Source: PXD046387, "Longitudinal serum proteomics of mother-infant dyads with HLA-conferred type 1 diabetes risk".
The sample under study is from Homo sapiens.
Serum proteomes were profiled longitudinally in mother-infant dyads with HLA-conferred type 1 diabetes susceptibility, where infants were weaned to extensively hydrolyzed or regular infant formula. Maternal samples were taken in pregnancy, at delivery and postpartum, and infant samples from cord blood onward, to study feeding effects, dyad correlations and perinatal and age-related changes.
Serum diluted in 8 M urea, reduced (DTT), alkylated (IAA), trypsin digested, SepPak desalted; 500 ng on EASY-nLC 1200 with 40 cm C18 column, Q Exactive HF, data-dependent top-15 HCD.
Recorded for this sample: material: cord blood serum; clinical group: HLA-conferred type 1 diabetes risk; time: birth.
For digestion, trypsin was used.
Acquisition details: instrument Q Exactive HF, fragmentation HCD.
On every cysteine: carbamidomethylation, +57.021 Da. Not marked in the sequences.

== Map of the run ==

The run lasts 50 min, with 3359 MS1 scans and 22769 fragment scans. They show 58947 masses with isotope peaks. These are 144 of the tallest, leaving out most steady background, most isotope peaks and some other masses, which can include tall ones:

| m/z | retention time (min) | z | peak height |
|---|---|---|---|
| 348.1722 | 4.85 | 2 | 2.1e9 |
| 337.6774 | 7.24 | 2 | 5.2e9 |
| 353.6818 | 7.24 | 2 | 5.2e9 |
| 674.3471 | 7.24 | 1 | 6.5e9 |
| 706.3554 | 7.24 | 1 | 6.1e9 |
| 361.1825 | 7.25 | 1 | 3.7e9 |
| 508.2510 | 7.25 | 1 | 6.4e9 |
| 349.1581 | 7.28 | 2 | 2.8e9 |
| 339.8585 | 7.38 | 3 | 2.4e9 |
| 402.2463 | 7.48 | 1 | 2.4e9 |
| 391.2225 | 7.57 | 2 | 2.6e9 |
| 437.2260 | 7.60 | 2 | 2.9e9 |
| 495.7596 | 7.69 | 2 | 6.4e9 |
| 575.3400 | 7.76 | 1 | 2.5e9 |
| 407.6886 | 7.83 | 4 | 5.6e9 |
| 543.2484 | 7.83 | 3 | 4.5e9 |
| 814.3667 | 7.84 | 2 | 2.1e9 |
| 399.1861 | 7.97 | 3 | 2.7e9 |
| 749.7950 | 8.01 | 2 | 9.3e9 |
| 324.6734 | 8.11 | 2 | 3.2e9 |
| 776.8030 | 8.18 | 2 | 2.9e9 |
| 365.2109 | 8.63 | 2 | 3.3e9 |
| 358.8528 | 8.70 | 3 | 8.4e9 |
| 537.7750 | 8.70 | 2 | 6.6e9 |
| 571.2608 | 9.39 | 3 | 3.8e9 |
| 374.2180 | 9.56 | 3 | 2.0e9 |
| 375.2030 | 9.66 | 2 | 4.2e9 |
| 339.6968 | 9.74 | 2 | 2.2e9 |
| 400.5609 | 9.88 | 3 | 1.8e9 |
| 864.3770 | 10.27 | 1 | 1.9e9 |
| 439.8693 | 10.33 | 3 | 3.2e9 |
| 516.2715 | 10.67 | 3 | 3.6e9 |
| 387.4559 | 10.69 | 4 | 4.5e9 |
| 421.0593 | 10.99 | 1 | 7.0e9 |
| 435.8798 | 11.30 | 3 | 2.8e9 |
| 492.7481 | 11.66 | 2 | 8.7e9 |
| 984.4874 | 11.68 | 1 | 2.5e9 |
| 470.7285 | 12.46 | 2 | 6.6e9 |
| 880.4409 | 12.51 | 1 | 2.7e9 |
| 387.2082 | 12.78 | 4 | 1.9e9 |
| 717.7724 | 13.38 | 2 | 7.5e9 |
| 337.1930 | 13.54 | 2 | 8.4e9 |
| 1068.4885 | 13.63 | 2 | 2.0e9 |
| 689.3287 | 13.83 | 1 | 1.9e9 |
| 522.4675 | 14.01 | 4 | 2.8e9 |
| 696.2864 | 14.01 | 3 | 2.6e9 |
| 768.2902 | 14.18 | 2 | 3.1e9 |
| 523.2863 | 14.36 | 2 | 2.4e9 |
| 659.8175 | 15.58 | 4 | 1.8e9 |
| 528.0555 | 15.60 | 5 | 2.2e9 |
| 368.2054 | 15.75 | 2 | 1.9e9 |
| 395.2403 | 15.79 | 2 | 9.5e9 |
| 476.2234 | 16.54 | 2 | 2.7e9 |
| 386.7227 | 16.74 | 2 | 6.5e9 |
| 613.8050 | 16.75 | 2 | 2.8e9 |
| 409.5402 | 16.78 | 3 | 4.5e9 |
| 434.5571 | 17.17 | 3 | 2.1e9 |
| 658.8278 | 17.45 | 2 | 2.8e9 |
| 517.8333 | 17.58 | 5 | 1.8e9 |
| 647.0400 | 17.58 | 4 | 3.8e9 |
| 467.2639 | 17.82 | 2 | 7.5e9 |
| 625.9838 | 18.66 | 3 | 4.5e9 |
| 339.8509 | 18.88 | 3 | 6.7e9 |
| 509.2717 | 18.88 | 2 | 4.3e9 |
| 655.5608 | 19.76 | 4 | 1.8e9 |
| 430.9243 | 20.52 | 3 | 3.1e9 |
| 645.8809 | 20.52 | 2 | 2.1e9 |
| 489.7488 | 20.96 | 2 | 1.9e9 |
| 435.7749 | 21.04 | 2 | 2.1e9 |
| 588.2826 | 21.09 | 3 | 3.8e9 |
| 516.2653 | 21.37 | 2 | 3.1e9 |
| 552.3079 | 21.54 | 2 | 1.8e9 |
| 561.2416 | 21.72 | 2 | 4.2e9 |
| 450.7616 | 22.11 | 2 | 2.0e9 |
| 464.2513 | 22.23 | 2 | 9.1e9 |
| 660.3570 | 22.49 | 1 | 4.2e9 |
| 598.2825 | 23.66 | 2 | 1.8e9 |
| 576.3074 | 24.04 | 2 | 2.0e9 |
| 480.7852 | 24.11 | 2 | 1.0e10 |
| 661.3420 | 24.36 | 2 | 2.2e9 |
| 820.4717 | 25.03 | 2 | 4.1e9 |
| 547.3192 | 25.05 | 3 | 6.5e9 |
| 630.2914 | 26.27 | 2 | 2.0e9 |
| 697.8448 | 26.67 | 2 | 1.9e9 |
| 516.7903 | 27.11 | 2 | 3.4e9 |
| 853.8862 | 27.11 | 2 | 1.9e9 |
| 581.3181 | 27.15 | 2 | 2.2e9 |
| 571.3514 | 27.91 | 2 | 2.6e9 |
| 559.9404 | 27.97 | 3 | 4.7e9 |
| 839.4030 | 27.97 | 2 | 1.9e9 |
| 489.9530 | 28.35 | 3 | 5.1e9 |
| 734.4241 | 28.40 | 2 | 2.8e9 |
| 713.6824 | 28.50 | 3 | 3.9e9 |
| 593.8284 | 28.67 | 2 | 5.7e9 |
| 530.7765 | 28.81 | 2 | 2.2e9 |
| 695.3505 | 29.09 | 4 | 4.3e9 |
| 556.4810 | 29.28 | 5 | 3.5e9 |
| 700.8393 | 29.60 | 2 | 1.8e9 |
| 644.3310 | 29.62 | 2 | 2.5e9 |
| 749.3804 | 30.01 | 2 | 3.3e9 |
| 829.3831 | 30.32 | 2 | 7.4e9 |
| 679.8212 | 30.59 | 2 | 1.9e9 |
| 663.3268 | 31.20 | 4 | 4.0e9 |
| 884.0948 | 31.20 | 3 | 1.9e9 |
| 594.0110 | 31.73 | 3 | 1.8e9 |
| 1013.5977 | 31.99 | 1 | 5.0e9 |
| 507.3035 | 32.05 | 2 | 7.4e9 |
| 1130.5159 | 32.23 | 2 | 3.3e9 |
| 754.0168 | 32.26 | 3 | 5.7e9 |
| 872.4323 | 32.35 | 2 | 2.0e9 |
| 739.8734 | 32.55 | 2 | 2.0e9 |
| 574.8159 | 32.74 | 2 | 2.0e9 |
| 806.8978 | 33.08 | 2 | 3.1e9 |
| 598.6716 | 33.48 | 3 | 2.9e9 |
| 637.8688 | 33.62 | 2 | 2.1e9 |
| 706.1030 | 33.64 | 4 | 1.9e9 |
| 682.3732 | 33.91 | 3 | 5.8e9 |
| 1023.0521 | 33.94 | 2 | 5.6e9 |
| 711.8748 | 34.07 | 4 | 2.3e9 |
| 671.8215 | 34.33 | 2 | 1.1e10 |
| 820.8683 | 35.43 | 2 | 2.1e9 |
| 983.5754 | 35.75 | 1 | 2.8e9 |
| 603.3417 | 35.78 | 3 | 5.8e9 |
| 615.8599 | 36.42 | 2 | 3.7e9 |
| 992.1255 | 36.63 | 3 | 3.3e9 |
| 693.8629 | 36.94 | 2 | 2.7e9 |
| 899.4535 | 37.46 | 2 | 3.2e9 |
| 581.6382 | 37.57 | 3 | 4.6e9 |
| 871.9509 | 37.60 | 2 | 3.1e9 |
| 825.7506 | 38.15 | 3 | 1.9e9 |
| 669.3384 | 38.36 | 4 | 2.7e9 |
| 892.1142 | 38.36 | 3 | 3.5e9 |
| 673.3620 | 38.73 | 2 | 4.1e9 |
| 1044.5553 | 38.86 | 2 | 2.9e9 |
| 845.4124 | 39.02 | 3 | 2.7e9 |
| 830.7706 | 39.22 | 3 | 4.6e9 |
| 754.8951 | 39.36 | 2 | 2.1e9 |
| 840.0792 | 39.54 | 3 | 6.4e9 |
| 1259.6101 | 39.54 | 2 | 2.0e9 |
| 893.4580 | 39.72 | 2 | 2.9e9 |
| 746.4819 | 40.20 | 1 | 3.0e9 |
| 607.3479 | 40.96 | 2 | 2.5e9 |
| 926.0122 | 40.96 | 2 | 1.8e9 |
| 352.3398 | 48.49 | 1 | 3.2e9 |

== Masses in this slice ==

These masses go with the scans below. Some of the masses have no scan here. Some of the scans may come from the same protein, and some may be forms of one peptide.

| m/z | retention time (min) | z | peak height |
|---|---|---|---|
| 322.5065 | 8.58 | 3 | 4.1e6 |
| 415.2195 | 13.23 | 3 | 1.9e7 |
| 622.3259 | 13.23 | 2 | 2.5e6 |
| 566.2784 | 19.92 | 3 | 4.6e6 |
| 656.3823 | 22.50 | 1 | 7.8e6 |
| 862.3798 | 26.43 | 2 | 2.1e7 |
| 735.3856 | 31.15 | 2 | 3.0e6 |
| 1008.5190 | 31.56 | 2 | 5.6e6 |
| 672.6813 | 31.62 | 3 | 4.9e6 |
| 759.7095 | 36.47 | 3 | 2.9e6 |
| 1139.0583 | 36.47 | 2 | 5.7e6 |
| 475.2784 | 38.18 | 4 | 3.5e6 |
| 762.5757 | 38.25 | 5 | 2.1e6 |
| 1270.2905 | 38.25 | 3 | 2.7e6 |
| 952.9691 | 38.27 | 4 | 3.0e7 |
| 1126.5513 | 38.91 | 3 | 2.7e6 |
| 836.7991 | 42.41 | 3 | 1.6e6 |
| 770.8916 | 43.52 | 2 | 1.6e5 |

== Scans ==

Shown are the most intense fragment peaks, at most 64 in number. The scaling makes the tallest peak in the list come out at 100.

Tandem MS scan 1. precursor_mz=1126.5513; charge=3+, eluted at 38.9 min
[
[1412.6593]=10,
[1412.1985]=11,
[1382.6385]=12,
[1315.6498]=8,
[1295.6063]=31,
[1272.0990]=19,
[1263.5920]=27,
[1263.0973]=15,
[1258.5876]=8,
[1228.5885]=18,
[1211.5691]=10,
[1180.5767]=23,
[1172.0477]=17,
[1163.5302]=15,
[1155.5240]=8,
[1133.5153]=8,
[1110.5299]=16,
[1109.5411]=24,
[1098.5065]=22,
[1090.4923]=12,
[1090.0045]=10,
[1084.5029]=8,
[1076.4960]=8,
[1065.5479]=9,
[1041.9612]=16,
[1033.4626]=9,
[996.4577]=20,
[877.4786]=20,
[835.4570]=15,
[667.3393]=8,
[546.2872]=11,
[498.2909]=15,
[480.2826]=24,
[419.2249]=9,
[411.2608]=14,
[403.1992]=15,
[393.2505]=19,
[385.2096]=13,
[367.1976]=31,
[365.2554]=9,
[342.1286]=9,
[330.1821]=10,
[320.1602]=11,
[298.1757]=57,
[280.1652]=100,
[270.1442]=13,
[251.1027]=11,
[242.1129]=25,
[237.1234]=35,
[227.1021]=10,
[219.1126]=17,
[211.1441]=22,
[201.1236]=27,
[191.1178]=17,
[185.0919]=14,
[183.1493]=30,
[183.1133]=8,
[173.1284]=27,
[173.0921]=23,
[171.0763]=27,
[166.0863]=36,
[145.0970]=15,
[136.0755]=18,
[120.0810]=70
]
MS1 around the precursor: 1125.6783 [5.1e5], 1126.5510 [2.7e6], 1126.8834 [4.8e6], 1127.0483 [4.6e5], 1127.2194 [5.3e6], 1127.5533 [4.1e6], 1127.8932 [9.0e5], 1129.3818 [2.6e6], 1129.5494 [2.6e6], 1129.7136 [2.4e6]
Fragment annotation: y1 at 166.0863 | y2 at 237.1234 | y8 at 835.4570 | b2 at 219.1126 | b3 at 320.1602 | b8 at 996.4577 | b9 at 1109.5411 | b10 at 1180.5767 | b11 at 1295.6063 | b12 at 1382.6385 | b18++ at 1041.9612 | b19++ at 1098.5065 | b20++ at 1172.0477 | b21++ at 1228.5885 | b22++ at 1272.0990 | y24-NH3++ at 1315.6498 | b4-H2O at 403.1992 | b22-H2O++ at 1263.0973 | b22-NH3++ at 1263.5920 | a2 at 191.1178 | int AT-CO at 145.0970 | int AT at 173.0921 | int LS-CO at 173.1284 | int LS-H2O at 183.1133 | int PL-CO at 183.1493 | int SP at 185.0919 | int LS at 201.1236 | int PL at 211.1441 | int LSP-H2O at 280.1652 | int LSP at 298.1757 | int SPLS at 385.2096 | int LSPL at 411.2608 | int PLSIS at 498.2909 | F immonium at 120.0810 | Y immonium at 136.0755
ID: FATTFYQHLADSKNDNDNIFLSPLSISTAF
P(correct): 90%
Alternatives: none
From: Antithrombin-III (SERPINC1, P01008)

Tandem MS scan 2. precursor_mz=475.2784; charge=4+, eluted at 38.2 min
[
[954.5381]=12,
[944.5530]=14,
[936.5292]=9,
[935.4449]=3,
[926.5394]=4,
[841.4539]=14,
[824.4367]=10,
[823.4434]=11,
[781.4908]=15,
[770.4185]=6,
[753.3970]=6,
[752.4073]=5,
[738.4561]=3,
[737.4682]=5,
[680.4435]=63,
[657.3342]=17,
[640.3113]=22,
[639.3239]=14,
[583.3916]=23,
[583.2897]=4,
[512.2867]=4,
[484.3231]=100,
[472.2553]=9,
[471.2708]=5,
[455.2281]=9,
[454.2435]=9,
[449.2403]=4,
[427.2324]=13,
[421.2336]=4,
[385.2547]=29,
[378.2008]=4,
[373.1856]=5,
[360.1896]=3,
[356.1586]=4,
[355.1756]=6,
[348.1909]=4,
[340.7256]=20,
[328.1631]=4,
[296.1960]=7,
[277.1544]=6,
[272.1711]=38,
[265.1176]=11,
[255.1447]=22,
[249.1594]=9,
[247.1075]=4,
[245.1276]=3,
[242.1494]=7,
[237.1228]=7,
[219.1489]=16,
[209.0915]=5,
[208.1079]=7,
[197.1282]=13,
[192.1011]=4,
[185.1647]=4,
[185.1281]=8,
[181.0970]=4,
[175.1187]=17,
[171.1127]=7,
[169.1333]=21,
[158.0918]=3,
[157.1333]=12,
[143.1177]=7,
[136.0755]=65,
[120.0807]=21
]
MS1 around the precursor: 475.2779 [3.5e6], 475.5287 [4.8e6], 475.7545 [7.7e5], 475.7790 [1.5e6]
Fragment annotation: y1 at 175.1187 | y2 at 272.1711 | y3 at 385.2547 | y4 at 484.3231 | y5 at 583.3916 | y6 at 680.4435 | y6++ at 340.7256 | y7 at 781.4908 | y8 at 944.5530 | b3 at 373.1856 | b4 at 472.2553 | b6 at 657.3342 | b7 at 770.4185 | b8 at 841.4539 | b9 at 954.5381 | y1-NH3 at 158.0918 | y2-NH3 at 255.1447 | y8-H2O at 926.5394 | b2-H2O at 208.1079 | b2-NH3 at 209.0915 | b3-H2O at 355.1756 | b3-NH3 at 356.1586 | b4-H2O at 454.2435 | b4-NH3 at 455.2281 | b5-NH3 at 583.2897 | b6-H2O at 639.3239 | b6-NH3 at 640.3113 | b7-H2O at 752.4073 | b7-NH3 at 753.3970 | b8-H2O at 823.4434 | b9-H2O at 936.5292 | int GL-CO at 143.1177 | int LA-CO at 157.1333 | int PV-CO at 169.1333 | int GL at 171.1127 | int LA at 185.1281 | int PV at 197.1282 | int YT-CO at 237.1228 | int GLA at 242.1494 | int PF at 245.1276 | int YT-H2O at 247.1075 | int LY-CO at 249.1594 | int YT at 265.1176 | int LY at 277.1544 | int PVV at 296.1960 | int ALY at 348.1909 | int LYT-H2O at 360.1896 | int LYT at 378.2008 | int ALYT at 449.2403 | F immonium at 120.0807 | Y immonium at 136.0755
ID: QPFVQGLALYTPVVLPR
P(correct): 99%
Alternatives: none
From: Angiotensinogen (AGT, P01019)

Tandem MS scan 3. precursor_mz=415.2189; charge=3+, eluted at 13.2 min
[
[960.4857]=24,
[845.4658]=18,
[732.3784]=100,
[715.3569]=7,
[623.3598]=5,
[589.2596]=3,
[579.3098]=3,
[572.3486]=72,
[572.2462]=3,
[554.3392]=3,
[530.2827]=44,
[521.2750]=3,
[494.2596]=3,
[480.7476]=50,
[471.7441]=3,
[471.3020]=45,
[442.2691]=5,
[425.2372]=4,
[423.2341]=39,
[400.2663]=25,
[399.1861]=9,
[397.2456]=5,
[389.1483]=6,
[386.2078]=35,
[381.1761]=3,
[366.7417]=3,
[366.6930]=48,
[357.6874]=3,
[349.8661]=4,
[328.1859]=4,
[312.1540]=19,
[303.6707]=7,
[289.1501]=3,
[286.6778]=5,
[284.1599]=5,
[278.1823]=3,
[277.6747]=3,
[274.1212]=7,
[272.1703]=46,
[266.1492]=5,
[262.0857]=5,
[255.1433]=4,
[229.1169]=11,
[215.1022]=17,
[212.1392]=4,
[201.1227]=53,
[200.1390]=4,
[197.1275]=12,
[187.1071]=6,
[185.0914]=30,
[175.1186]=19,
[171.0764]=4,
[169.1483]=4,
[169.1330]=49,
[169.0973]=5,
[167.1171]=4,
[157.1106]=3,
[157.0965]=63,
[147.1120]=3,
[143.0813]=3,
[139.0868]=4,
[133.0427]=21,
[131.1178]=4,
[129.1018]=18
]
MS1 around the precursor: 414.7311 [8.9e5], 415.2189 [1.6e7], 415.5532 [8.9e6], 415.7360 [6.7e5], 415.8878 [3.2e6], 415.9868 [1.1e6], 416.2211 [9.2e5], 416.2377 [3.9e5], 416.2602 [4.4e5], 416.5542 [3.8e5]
Fragment annotation: y1 at 175.1186 | y2 at 272.1703 | y3 at 400.2663 | y4 at 471.3020 | y5 at 572.3486 | y5++ at 286.6778 | y6 at 732.3784 | y6++ at 366.6930 | y7 at 845.4658 | y7++ at 423.2341 | y8 at 960.4857 | y8++ at 480.7476 | y9++ at 530.2827 | y10+++ at 386.2078 | b2 at 185.0914 | b3 at 284.1599 | b4 at 399.1861 | y2-NH3 at 255.1433 | y5-H2O at 554.3392 | y5-H2O++ at 277.6747 | y6-NH3 at 715.3569 | y6-H2O++ at 357.6874 | y8-H2O++ at 471.7441 | y9-H2O++ at 521.2750 | b3-H2O at 266.1492 | b4-H2O at 381.1761 | b5-H2O at 494.2596 | a2 at 157.0965 | int PV-CO at 169.1330 | int VD-CO at 187.1071 | int PV at 197.1275 | int AK at 200.1390 | int DI-CO at 201.1227 | int VD at 215.1022 | int DI at 229.1169 | int CT at 262.0857 | int IC at 274.1212 | int PVD at 312.1540 | int VDI at 328.1859 | int DIC at 389.1483 | int PVDI at 425.2372 | C(cam) immonium at 133.0427
ID: SPVDICTAKPR
P(correct): 99%
Alternatives: none
From: Antithrombin-III (SERPINC1, P01008)

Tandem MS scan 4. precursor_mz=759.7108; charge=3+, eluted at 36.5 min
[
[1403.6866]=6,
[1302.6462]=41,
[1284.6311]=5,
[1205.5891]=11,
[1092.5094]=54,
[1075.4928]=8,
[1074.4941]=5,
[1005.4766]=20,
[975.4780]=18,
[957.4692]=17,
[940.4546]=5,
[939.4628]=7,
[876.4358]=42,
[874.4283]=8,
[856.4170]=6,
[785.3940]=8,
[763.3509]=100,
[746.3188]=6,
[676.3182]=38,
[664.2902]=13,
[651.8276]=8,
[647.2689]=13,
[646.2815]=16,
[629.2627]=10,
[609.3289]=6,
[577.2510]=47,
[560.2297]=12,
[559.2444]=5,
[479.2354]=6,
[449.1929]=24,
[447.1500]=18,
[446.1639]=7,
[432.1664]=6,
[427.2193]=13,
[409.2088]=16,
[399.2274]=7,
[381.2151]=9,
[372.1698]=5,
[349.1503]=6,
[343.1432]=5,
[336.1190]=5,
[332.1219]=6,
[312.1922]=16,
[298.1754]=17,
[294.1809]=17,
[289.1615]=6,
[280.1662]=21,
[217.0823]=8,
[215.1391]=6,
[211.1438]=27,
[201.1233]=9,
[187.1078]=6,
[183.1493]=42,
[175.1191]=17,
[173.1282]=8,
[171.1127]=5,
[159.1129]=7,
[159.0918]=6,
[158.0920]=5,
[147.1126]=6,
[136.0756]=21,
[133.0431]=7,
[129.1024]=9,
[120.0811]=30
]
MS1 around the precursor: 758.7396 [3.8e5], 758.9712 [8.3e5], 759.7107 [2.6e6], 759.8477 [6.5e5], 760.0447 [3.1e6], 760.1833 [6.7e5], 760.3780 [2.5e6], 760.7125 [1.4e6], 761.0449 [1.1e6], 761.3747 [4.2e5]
Fragment annotation: y1 at 175.1191 | y2 at 289.1615 | y3 at 449.1929 | y5 at 676.3182 | y6 at 763.3509 | y7 at 876.4358 | y8 at 1005.4766 | y9 at 1092.5094 | y10 at 1205.5891 | y11 at 1302.6462 | y11++ at 651.8276 | y12 at 1403.6866 | b3 at 349.1503 | b6 at 664.2902 | b8 at 874.4283 | b9 at 975.4780 | y3-NH3 at 432.1664 | y6-NH3 at 746.3188 | y9-H2O at 1074.4941 | y11-H2O at 1284.6311 | b3-NH3 at 332.1219 | b4-H2O at 446.1639 | b4-NH3 at 447.1500 | b5-NH3 at 560.2297 | b6-H2O at 646.2815 | b6-NH3 at 647.2689 | b8-H2O at 856.4170 | b9-H2O at 957.4692 | a2 at 158.0920 | int SV-CO at 159.1129 | int LS-CO at 173.1282 | int PL-CO at 183.1493 | int SV at 187.1078 | int LS at 201.1233 | int PL at 211.1438 | int LT at 215.1391 | int SE at 217.0823 | int LSP-H2O at 280.1662 | int PLT-H2O at 294.1809 | int LSP at 298.1754 | int PLT at 312.1922 | int GYD at 336.1190 | int PLSE at 427.2193 | C(cam) immonium at 133.0431 | Y immonium at 136.0756
ID: QGYDLSPLTPLSELSVQCNR
P(correct): 99%
Alternatives: none
From: Coagulation factor XIII B chain (F13B, P05160)

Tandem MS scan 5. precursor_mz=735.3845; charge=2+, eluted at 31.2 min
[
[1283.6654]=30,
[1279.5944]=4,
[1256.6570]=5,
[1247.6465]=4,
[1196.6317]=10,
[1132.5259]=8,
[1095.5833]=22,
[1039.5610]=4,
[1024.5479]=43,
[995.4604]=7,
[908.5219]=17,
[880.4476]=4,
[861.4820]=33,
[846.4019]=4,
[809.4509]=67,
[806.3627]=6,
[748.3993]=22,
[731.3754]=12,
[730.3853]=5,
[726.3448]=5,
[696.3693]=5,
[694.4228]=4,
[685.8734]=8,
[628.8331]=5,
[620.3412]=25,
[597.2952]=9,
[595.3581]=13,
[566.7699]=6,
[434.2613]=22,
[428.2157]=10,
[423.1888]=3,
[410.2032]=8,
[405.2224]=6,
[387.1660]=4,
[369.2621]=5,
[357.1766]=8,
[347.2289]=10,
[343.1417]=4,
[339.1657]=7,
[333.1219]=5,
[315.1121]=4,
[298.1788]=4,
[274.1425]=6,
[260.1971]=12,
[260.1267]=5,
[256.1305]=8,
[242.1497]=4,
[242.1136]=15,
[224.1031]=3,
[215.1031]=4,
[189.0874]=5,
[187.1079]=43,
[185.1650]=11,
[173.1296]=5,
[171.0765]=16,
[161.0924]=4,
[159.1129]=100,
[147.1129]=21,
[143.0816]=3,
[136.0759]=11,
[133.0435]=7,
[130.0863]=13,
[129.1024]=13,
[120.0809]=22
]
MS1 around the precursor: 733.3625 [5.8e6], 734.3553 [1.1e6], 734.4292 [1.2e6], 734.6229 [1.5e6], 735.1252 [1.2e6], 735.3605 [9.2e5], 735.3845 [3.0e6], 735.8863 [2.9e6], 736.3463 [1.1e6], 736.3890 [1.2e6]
Fragment annotation: y1 at 147.1129 | y2 at 260.1971 | y3 at 347.2289 | y5 at 620.3412 | y6 at 748.3993 | y7 at 861.4820 | y8 at 1024.5479 | y9 at 1095.5833 | y10 at 1196.6317 | y11 at 1283.6654 | b2 at 187.1079 | b3 at 274.1425 | y1-H2O at 129.1024 | y1-NH3 at 130.0863 | y6-H2O at 730.3853 | y6-NH3 at 731.3754 | b3-H2O at 256.1305 | b4-H2O at 357.1766 | b5-H2O at 428.2157 | a2 at 159.1129 | int ST-CO at 161.0924 | int ST-H2O at 171.0765 | int ST at 189.0874 | int LQ at 242.1497 | int STAY at 423.1888 | C(cam) immonium at 133.0435 | Y immonium at 136.0759
ID: SVSTAYLQICSLK
P(correct): 99%
Alternatives: none
From: Immunoglobulin heavy variable 7-4-1 (IGHV7-4-1, A0A0J9YVY3)

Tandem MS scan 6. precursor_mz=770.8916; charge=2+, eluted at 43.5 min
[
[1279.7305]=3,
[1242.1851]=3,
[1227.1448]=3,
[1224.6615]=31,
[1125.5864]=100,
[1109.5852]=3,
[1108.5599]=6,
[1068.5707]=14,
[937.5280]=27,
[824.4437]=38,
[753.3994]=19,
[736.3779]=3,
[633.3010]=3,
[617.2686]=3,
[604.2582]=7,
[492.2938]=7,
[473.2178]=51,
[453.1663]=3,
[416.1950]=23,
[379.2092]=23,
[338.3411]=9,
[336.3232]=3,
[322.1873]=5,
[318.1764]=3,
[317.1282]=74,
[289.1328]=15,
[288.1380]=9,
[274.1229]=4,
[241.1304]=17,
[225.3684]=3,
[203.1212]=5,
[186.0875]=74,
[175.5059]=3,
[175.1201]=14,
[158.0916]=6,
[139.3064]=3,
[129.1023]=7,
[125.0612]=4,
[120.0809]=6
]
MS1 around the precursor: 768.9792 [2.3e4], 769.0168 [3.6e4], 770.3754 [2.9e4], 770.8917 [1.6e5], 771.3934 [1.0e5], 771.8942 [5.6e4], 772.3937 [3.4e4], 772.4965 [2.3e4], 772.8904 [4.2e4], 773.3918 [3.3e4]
Fragment annotation: y1 at 175.1201 | y2 at 322.1873 | y3 at 379.2092 | y4 at 492.2938 | y6 at 753.3994 | y7 at 824.4437 | y8 at 937.5280 | y9 at 1068.5707 | y10 at 1125.5864 | y11 at 1224.6615 | b2 at 186.0875 | b3 at 317.1282 | b4 at 416.1950 | b5 at 473.2178 | b6 at 604.2582 | y6-NH3 at 736.3779 | y10-NH3 at 1108.5599 | a2 at 158.0916 | a3 at 289.1328 | int MVG at 288.1380 | F immonium at 120.0809
ID: (+43.01)-AAMVGMLANFLGFR
P(correct): 90%
Alternatives: none
From: Angiotensinogen (AGT, P01019)

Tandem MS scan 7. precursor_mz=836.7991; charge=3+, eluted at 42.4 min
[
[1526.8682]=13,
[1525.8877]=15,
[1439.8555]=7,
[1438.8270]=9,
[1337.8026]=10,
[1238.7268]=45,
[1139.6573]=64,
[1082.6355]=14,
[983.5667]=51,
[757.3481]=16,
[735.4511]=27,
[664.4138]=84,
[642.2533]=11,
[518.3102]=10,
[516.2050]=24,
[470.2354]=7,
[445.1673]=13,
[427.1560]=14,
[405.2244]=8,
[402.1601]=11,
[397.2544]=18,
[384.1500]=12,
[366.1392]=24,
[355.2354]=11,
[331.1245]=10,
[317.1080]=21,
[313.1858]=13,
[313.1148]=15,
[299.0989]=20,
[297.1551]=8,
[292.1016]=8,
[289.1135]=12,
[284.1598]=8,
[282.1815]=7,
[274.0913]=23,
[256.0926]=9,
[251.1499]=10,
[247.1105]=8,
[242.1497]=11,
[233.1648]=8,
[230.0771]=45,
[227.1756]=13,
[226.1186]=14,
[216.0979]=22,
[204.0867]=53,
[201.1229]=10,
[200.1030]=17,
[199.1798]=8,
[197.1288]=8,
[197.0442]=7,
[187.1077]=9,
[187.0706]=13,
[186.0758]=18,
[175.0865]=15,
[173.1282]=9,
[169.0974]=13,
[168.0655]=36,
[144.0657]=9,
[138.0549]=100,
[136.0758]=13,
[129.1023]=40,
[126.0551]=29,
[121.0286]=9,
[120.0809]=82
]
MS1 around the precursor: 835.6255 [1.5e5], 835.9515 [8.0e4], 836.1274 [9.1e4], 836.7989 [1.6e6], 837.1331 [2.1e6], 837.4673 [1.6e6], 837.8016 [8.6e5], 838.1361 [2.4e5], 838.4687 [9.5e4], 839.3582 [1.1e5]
Fragment annotation: y3 at 397.2544 | y6 at 664.4138 | y7 at 735.4511 | y9 at 983.5667 | y10 at 1082.6355 | y11 at 1139.6573 | y12 at 1238.7268 | y13 at 1337.8026 | b2 at 230.0771 | b3 at 317.1080 | b4 at 445.1673 | b5 at 516.2050 | b7 at 757.3481 | y1-H2O at 129.1023 | b3-H2O at 299.0989 | b4-H2O at 427.1560 | a3 at 289.1135 | int AP at 169.0974 | int LS-CO at 173.1282 | int LL-CO at 199.1798 | int QA at 200.1030 | int LS at 201.1229 | int SQ at 216.0979 | int APG at 226.1186 | int LL at 227.1756 | int QL at 242.1497 | int LH at 251.1499 | int DSQ-H2O at 313.1148 | int AQL at 313.1858 | int DSQ at 331.1245 | int QLL at 355.2354 | int DSQA at 402.1601 | int PGLH at 405.2244 | int PGLHL at 518.3102 | F immonium at 120.0809
ID: (+43.01)-ADSQAQLLLSTVVGVFTAPGLHLK
P(correct): 90%
Alternatives: none
From: Angiotensinogen (AGT, P01019)

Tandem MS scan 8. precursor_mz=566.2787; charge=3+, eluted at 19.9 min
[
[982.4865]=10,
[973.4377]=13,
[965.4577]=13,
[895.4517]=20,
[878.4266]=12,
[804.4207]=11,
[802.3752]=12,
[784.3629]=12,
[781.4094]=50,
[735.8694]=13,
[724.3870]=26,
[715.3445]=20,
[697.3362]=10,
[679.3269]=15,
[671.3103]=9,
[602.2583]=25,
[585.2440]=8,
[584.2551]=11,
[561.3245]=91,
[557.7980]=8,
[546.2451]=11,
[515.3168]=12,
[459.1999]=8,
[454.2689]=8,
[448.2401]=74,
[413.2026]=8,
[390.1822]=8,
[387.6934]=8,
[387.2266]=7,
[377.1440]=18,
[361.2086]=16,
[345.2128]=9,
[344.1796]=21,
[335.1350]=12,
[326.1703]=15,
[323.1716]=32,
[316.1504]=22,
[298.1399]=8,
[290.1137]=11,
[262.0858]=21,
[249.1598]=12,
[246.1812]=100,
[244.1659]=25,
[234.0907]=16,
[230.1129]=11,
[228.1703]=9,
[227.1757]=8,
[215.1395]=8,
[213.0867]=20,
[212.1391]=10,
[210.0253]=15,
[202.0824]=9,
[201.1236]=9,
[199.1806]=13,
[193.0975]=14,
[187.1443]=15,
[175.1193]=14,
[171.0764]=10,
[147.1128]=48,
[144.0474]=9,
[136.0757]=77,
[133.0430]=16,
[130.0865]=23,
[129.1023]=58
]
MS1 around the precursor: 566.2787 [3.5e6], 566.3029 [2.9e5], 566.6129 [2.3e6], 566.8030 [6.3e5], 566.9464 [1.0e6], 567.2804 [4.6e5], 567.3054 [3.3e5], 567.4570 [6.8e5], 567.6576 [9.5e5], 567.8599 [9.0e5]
Fragment annotation: y1 at 147.1128 | y2 at 246.1812 | y3 at 361.2086 | y4 at 448.2401 | y5 at 561.3245 | y6 at 724.3870 | y7 at 781.4094 | y8 at 895.4517 | y9 at 982.4865 | b2 at 262.0858 | b3 at 390.1822 | b5 at 602.2583 | b6 at 715.3445 | b7 at 802.3752 | b9 at 973.4377 | y1-H2O at 129.1023 | y1-NH3 at 130.0865 | y2-H2O at 228.1703 | y3-NH3 at 344.1796 | y8-NH3 at 878.4266 | y9-NH3 at 965.4577 | b5-H2O at 584.2551 | b6-H2O at 697.3362 | b7-H2O at 784.3629 | a1 at 133.0430 | a2 at 234.0907 | int LS at 201.1236 | int SN at 202.0824 | int PD at 213.0867 | int DLS-H2O at 298.1399 | int DLS at 316.1504 | int PDL at 326.1703 | int NGY at 335.1350 | int PDLS at 413.2026 | int KPDL at 454.2689 | Y immonium at 136.0757
ID: CTKPDLSNGYISDVK
P(correct): 99%
Alternatives: none
From: Coagulation factor XIII B chain (F13B, P05160)

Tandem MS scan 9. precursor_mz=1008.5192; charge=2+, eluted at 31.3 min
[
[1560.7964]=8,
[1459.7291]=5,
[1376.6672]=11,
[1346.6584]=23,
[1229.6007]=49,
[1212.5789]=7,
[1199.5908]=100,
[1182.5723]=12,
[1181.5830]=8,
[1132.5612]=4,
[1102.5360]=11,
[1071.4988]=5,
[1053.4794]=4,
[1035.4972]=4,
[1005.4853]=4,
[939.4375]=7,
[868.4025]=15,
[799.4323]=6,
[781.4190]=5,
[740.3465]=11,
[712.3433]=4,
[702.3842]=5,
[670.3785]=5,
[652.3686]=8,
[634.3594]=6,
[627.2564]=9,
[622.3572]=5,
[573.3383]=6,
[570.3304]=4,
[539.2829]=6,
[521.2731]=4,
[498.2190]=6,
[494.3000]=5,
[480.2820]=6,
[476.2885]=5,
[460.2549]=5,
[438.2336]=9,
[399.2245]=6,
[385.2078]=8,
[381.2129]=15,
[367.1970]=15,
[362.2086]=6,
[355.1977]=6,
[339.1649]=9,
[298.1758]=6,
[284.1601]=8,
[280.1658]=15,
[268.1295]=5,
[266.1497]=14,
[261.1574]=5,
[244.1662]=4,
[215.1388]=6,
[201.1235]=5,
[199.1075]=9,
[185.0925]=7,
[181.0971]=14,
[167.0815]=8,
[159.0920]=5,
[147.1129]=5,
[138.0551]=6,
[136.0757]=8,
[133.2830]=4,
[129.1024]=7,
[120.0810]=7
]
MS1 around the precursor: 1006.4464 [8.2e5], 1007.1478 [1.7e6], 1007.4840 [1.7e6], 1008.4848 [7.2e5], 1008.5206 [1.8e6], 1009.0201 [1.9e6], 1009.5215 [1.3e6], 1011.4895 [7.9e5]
Fragment annotation: y1 at 147.1129 | y2 at 261.1574 | y4 at 460.2549 | y5 at 573.3383 | y6 at 702.3842 | y9 at 1005.4853 | y10 at 1102.5360 | y11 at 1199.5908 | y12 at 1346.6584 | y13 at 1459.7291 | y14 at 1560.7964 | b7 at 670.3785 | y1-H2O at 129.1024 | y11-H2O at 1181.5830 | y11-NH3 at 1182.5723 | b4-H2O at 339.1649 | b5-H2O at 438.2336 | b6-H2O at 539.2829 | b7-H2O at 652.3686 | b8-H2O at 799.4323 | int PS-H2O at 167.0815 | int TP-H2O at 181.0971 | int PS at 185.0925 | int TP at 199.1075 | int VT at 201.1235 | int TL at 215.1388 | int PSV-H2O at 266.1497 | int PSV at 284.1601 | int TLF at 362.2086 | int TPSV at 385.2078 | int PPSSE at 498.2190 | F immonium at 120.0810
ID: ATPSVTLFPPSSEELQANK
P(correct): 99%
Alternatives: none
From: Immunoglobulin lambda-like polypeptide 1 (IGLL1, P15814)

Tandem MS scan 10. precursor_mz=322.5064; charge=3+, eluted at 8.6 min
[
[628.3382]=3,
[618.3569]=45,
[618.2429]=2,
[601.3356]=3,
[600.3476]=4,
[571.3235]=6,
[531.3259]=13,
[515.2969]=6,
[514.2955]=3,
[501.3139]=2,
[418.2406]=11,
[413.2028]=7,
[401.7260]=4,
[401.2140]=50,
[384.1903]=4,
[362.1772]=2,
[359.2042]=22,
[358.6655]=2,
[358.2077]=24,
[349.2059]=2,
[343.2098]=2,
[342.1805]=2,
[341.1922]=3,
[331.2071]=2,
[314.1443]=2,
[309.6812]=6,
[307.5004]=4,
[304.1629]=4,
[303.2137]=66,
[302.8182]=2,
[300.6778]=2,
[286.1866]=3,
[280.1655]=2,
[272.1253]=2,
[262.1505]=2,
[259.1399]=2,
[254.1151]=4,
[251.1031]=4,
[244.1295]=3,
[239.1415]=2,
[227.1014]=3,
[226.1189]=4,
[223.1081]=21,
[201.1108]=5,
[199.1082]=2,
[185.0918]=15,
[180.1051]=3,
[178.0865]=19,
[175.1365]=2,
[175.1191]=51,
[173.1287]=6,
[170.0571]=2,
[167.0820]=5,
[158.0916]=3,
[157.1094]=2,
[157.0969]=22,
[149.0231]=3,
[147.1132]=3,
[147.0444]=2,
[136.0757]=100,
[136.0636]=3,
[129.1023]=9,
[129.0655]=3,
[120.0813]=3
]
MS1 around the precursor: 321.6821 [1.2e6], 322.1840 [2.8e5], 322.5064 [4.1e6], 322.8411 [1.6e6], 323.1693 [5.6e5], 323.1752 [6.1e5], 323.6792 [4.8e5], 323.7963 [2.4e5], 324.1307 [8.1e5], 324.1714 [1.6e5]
Fragment annotation: y1 at 175.1191 | y3 at 418.2406 | y4 at 531.3259 | y5 at 618.3569 | y5++ at 309.6812 | y6++ at 358.2077 | y6+++ at 239.1415 | y7++ at 401.7260 | b2 at 251.1031 | y1-H2O at 157.1094 | y1-NH3 at 158.0916 | y3-NH3 at 401.2140 | y3-NH3++ at 201.1108 | y4-NH3 at 514.2955 | y5-H2O at 600.3476 | y5-NH3 at 601.3356 | y5-H2O++ at 300.6778 | y6-H2O++ at 349.2059 | a2 at 223.1081 | int SP-CO at 157.0969 | int SP-H2O at 167.0820 | int SP at 185.0918 | int KS(+27.99)-H2O at 226.1189 | int KS(+27.99) at 244.1295 | int SPS-H2O at 254.1151 | int SPS at 272.1253 | Y immonium at 136.0757
ID: YSPSLKS(+27.99)R
P(correct): 65%
Alternatives: YSPSLK(+27.99)SR, 25%
Positional isomers that this scan does not fully resolve.
From: Immunoglobulin heavy variable 2-5 (IGHV2-5, P01817)

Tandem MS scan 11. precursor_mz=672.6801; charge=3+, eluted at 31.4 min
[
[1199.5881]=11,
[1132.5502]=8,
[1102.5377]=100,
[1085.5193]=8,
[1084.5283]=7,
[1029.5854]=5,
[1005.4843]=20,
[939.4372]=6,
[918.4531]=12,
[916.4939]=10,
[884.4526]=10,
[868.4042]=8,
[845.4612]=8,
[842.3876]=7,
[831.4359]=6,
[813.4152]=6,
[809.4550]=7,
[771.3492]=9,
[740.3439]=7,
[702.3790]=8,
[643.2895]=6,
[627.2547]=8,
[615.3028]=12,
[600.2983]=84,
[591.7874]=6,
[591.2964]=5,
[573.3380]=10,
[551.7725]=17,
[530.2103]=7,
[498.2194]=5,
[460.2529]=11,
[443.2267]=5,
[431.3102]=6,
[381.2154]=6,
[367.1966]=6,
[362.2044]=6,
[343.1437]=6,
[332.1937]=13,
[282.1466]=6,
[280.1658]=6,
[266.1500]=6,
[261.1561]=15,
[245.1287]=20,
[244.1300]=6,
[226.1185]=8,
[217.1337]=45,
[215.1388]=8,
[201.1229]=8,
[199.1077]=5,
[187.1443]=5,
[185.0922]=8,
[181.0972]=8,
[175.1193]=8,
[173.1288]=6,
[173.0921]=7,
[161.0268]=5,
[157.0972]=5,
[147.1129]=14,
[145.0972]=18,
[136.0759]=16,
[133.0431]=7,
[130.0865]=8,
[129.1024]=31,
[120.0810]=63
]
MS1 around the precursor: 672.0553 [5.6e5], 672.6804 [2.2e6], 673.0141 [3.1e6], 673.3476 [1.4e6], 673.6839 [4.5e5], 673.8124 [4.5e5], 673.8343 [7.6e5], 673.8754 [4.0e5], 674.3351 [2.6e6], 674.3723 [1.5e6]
Same neutral mass as scan 9, at another charge and at about the same time. The peaks in common include that scan's y1, y2, y4, y5, y6, y9, y10 and y11.
Fragment annotation: y1 at 147.1129 | y2 at 261.1561 | y3 at 332.1937 | y4 at 460.2529 | y5 at 573.3380 | y6 at 702.3790 | y8 at 918.4531 | y9 at 1005.4843 | y10 at 1102.5377 | y10++ at 551.7725 | y11 at 1199.5881 | y11++ at 600.2983 | b2 at 173.0921 | y1-H2O at 129.1024 | y1-NH3 at 130.0865 | y2-NH3 at 244.1300 | y4-NH3 at 443.2267 | y7-H2O at 813.4152 | y10-H2O at 1084.5283 | y10-NH3 at 1085.5193 | y11-H2O++ at 591.2964 | y11-NH3++ at 591.7874 | a2 at 145.0972 | int PS-CO at 157.0972 | int VT-CO at 173.1288 | int TP-H2O at 181.0972 | int PS at 185.0922 | int TL-CO at 187.1443 | int TP at 199.1077 | int VT at 201.1229 | int TL at 215.1388 | int FP-CO at 217.1337 | int FP at 245.1287 | int PPS at 282.1466 | int PPSSE at 498.2194 | int PSSEE at 530.2103 | int PSSEEL at 643.2895 | F immonium at 120.0810
ID: ATPSVTLFPPSSEELQANK
P(correct): 99%
Alternatives: none
From: Immunoglobulin lambda-like polypeptide 1 (IGLL1, P15814)

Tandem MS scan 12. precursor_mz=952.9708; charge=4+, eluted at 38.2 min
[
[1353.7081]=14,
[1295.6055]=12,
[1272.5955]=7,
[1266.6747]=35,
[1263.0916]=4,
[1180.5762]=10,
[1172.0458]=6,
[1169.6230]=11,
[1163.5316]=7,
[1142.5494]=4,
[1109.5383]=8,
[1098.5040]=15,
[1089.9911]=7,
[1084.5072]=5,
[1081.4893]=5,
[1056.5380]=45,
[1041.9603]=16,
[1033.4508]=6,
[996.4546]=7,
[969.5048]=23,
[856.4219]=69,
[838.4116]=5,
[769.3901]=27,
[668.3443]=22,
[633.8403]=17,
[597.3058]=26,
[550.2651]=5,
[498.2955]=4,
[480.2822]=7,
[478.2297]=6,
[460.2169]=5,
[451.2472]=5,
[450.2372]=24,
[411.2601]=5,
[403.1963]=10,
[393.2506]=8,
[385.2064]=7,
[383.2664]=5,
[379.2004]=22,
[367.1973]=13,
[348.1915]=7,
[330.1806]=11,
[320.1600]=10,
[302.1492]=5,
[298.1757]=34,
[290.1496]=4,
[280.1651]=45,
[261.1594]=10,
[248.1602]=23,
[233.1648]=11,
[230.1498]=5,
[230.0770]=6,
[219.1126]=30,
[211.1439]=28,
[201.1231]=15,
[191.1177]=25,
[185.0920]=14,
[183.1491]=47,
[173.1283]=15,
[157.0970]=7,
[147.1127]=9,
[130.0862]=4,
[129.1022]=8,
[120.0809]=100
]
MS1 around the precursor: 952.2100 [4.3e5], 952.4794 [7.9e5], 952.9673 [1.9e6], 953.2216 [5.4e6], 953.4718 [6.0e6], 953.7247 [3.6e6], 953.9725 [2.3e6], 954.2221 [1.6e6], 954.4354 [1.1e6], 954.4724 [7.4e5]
Relative to scan 1, the neutral mass is about 431.22 Da heavier. Recurring here: scan 1's b3, b8, b9, b10, b11, b18++, b19++ and b20++. Shifted by that mass: scan 1's y1 to 597.3058 (y5 here), y2 to 668.3443 (y6 here), y8 to 1266.6747 (y12 here).
Fragment annotation: y1 at 147.1127 | y2 at 248.1602 | y3 at 379.2004 | y4 at 450.2372 | y5 at 597.3058 | y6 at 668.3443 | y7 at 769.3901 | y8 at 856.4219 | y9 at 969.5048 | y10 at 1056.5380 | y11 at 1169.6230 | y12 at 1266.6747 | y12++ at 633.8403 | y13 at 1353.7081 | b2 at 219.1126 | b3 at 320.1600 | b8 at 996.4546 | b9 at 1109.5383 | b10 at 1180.5762 | b11 at 1295.6055 | b18++ at 1041.9603 | b19++ at 1098.5040 | b20++ at 1172.0458 | y1-H2O at 129.1022 | y1-NH3 at 130.0862 | y2-H2O at 230.1498 | y5-H2O++ at 290.1496 | y8-H2O at 838.4116 | b3-H2O at 302.1492 | b4-H2O at 403.1963 | b5-H2O at 550.2651 | b18-NH3++ at 1033.4508 | b19-NH3++ at 1089.9911 | b22-H2O++ at 1263.0916 | a2 at 191.1177 | int SP-CO at 157.0970 | int LS-CO at 173.1283 | int PL-CO at 183.1491 | int SP at 185.0920 | int LS at 201.1231 | int PL at 211.1439 | int ND at 230.0770 | int IF-CO at 233.1648 | int IF at 261.1594 | int LSP-H2O at 280.1651 | int LSP at 298.1757 | int FLS-H2O at 330.1806 | int FLS at 348.1915 | int SPLS at 385.2064 | int LSPL at 411.2601 | int PLSIS at 498.2955 | F immonium at 120.0809
ID: FATTFYQHLADSKNDNDNIFLSPLSISTAFAMTK
P(correct): 99%
Alternatives: none
From: Antithrombin-III (SERPINC1, P01008)

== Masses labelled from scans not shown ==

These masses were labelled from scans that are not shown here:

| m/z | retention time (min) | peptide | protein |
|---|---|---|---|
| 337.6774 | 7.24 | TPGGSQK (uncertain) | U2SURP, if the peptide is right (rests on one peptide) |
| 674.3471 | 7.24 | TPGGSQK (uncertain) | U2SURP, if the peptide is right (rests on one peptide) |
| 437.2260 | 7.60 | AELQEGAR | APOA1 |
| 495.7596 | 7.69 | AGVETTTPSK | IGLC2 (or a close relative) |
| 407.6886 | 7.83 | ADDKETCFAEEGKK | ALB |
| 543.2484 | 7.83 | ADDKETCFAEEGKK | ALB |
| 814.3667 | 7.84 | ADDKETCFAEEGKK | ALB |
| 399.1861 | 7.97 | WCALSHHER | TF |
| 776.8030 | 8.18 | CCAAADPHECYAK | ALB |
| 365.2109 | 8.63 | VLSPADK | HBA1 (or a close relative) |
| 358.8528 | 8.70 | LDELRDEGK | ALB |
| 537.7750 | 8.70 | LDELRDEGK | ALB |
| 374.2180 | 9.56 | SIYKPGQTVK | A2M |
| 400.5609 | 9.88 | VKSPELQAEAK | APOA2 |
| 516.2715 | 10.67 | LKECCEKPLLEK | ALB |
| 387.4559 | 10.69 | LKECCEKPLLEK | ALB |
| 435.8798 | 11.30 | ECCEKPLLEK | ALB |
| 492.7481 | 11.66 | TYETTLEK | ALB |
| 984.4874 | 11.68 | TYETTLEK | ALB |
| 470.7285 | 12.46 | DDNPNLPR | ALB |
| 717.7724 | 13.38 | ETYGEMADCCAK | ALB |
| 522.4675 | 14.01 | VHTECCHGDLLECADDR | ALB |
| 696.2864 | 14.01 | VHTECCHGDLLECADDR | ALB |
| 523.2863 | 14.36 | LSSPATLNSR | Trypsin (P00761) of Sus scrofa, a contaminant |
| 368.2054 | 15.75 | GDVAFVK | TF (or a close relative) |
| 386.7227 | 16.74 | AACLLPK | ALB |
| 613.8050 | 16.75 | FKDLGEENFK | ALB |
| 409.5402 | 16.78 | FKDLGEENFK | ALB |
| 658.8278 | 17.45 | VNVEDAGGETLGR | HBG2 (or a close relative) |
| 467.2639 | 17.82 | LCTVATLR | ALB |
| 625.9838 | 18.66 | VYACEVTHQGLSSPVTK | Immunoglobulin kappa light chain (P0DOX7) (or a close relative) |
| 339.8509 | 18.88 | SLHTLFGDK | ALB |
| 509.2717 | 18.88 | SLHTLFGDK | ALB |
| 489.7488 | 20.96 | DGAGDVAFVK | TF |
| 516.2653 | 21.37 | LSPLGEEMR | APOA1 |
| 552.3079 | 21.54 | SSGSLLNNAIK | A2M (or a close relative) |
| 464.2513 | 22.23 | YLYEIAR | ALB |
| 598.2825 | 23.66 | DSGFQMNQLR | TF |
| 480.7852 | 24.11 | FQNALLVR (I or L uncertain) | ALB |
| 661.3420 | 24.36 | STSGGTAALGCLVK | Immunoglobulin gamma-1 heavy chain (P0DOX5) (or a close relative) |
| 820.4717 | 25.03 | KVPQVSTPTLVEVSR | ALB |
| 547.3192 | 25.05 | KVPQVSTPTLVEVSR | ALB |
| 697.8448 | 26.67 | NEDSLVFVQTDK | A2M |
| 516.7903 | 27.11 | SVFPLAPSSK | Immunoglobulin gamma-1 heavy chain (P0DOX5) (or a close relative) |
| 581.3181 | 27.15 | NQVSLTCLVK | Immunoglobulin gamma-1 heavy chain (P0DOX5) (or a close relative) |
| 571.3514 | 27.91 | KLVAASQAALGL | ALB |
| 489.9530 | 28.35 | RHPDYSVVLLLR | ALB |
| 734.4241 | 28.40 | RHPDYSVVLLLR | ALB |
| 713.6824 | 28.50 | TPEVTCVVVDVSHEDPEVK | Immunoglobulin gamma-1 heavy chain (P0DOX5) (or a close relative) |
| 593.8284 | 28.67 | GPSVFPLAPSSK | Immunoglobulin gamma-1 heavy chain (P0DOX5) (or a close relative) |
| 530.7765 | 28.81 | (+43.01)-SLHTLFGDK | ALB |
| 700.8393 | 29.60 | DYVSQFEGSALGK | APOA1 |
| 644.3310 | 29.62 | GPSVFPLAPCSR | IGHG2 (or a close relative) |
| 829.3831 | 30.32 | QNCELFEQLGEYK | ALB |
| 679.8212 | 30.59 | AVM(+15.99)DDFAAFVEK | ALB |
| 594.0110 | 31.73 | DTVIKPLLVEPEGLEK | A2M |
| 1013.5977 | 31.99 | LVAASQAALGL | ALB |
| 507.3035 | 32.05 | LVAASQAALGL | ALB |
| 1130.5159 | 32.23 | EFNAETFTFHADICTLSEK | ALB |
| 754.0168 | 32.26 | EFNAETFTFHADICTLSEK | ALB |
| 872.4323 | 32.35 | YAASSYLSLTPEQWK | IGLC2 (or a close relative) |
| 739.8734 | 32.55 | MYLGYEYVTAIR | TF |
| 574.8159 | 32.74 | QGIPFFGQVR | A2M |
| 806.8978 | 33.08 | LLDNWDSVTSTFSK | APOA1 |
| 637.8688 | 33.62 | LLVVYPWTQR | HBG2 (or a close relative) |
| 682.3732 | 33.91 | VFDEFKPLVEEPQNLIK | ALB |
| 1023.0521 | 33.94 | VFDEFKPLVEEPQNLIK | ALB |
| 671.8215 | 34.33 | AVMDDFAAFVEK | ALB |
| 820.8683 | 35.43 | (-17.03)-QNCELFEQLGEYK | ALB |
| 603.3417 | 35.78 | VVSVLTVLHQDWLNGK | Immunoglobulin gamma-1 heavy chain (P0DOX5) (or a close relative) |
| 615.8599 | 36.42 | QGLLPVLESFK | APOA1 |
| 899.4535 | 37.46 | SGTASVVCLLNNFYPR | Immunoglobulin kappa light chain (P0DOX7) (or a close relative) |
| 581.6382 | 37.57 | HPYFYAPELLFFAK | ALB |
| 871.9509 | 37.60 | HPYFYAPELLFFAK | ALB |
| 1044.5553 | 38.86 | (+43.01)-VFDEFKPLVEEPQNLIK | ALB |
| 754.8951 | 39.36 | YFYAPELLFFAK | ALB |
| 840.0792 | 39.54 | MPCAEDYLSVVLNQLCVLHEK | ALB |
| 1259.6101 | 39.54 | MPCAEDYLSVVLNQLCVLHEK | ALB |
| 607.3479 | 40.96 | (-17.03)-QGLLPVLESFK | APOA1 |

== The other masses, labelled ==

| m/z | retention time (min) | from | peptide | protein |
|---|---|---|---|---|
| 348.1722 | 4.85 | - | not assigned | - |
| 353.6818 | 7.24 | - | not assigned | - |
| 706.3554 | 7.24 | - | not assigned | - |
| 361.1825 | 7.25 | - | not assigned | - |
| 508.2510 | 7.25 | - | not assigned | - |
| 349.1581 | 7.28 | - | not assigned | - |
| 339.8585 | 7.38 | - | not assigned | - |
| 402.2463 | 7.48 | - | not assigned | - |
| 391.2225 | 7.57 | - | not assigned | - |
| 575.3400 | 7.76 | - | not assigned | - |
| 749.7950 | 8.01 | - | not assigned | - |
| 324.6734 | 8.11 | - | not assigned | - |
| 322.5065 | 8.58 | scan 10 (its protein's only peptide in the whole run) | YSPSLKS(+27.99)R (site uncertain) | IGHV2-5 (rests on one peptide) |
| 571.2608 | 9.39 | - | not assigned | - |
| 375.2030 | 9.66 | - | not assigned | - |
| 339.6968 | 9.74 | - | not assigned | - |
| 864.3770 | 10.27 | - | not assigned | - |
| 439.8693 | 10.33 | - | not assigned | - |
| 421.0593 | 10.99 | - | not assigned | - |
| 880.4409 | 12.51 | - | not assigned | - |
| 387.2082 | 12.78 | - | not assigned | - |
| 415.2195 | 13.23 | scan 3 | SPVDICTAKPR | SERPINC1 |
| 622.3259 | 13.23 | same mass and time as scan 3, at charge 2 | SPVDICTAKPR | SERPINC1 |
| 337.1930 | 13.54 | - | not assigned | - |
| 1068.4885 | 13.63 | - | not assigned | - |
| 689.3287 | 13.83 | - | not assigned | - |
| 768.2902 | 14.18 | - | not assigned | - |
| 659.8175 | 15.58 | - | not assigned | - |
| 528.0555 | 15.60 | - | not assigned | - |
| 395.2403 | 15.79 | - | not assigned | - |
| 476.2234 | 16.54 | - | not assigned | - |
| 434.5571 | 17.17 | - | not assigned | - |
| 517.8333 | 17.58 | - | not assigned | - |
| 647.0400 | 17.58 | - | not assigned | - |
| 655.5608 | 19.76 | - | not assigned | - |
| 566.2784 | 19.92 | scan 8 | CTKPDLSNGYISDVK | F13B |
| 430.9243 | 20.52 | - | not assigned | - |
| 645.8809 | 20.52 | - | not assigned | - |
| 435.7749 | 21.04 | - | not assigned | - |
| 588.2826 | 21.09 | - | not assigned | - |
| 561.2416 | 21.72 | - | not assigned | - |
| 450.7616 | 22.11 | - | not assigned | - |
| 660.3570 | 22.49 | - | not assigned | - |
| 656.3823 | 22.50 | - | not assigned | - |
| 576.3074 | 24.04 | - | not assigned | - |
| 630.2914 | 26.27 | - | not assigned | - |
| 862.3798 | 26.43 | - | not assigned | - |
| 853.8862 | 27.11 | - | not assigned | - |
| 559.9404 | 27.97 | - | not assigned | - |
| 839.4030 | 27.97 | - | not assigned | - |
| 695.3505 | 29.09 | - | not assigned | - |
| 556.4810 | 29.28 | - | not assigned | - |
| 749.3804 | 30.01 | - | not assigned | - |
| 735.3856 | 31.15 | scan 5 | SVSTAYLQICSLK | IGHV7-4-1 |
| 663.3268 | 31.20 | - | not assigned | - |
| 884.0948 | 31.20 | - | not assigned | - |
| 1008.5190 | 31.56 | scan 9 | ATPSVTLFPPSSEELQANK | IGLL1 |
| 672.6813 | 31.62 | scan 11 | ATPSVTLFPPSSEELQANK | IGLL1 |
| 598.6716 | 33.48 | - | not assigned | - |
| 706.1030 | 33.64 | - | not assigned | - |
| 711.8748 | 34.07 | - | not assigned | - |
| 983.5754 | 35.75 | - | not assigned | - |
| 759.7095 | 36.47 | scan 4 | QGYDLSPLTPLSELSVQCNR | F13B |
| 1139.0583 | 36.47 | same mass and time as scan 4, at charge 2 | QGYDLSPLTPLSELSVQCNR | F13B |
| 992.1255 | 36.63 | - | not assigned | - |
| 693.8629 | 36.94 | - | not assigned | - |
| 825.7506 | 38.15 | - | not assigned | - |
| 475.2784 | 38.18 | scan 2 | QPFVQGLALYTPVVLPR | AGT |
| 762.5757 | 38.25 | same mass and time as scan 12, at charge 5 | FATTFYQHLADSKNDNDNIFLSPLSISTAFAMTK | SERPINC1 |
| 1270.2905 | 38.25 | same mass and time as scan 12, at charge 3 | FATTFYQHLADSKNDNDNIFLSPLSISTAFAMTK | SERPINC1 |
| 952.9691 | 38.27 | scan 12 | FATTFYQHLADSKNDNDNIFLSPLSISTAFAMTK | SERPINC1 |
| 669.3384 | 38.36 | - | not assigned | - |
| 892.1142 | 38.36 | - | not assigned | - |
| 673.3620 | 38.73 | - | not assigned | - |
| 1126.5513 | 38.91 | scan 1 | FATTFYQHLADSKNDNDNIFLSPLSISTAF | SERPINC1 |
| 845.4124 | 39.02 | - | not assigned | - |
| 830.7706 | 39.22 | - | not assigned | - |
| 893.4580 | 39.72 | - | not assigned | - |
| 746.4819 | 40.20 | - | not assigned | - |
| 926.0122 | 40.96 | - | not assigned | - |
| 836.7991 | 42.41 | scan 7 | (+43.01)-ADSQAQLLLSTVVGVFTAPGLHLK | AGT |
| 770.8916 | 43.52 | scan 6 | (+43.01)-AAMVGMLANFLGFR | AGT |
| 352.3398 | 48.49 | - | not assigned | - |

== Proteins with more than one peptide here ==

- Scans 1, 3 and 12: 3 peptides of Antithrombin-III (SERPINC1, P01008). These scans cover residues 35-45 and 90-123 of its 464 residues.
- Scans 2, 6 and 7: 3 peptides of Angiotensinogen (AGT, P01019). These scans cover residues 94-107 and 188-228 of its 476 residues.
- Scans 4 and 8: 2 peptides of Coagulation factor XIII B chain (F13B, P05160). These scans cover residues 91-105 and 488-507 of its 661 residues.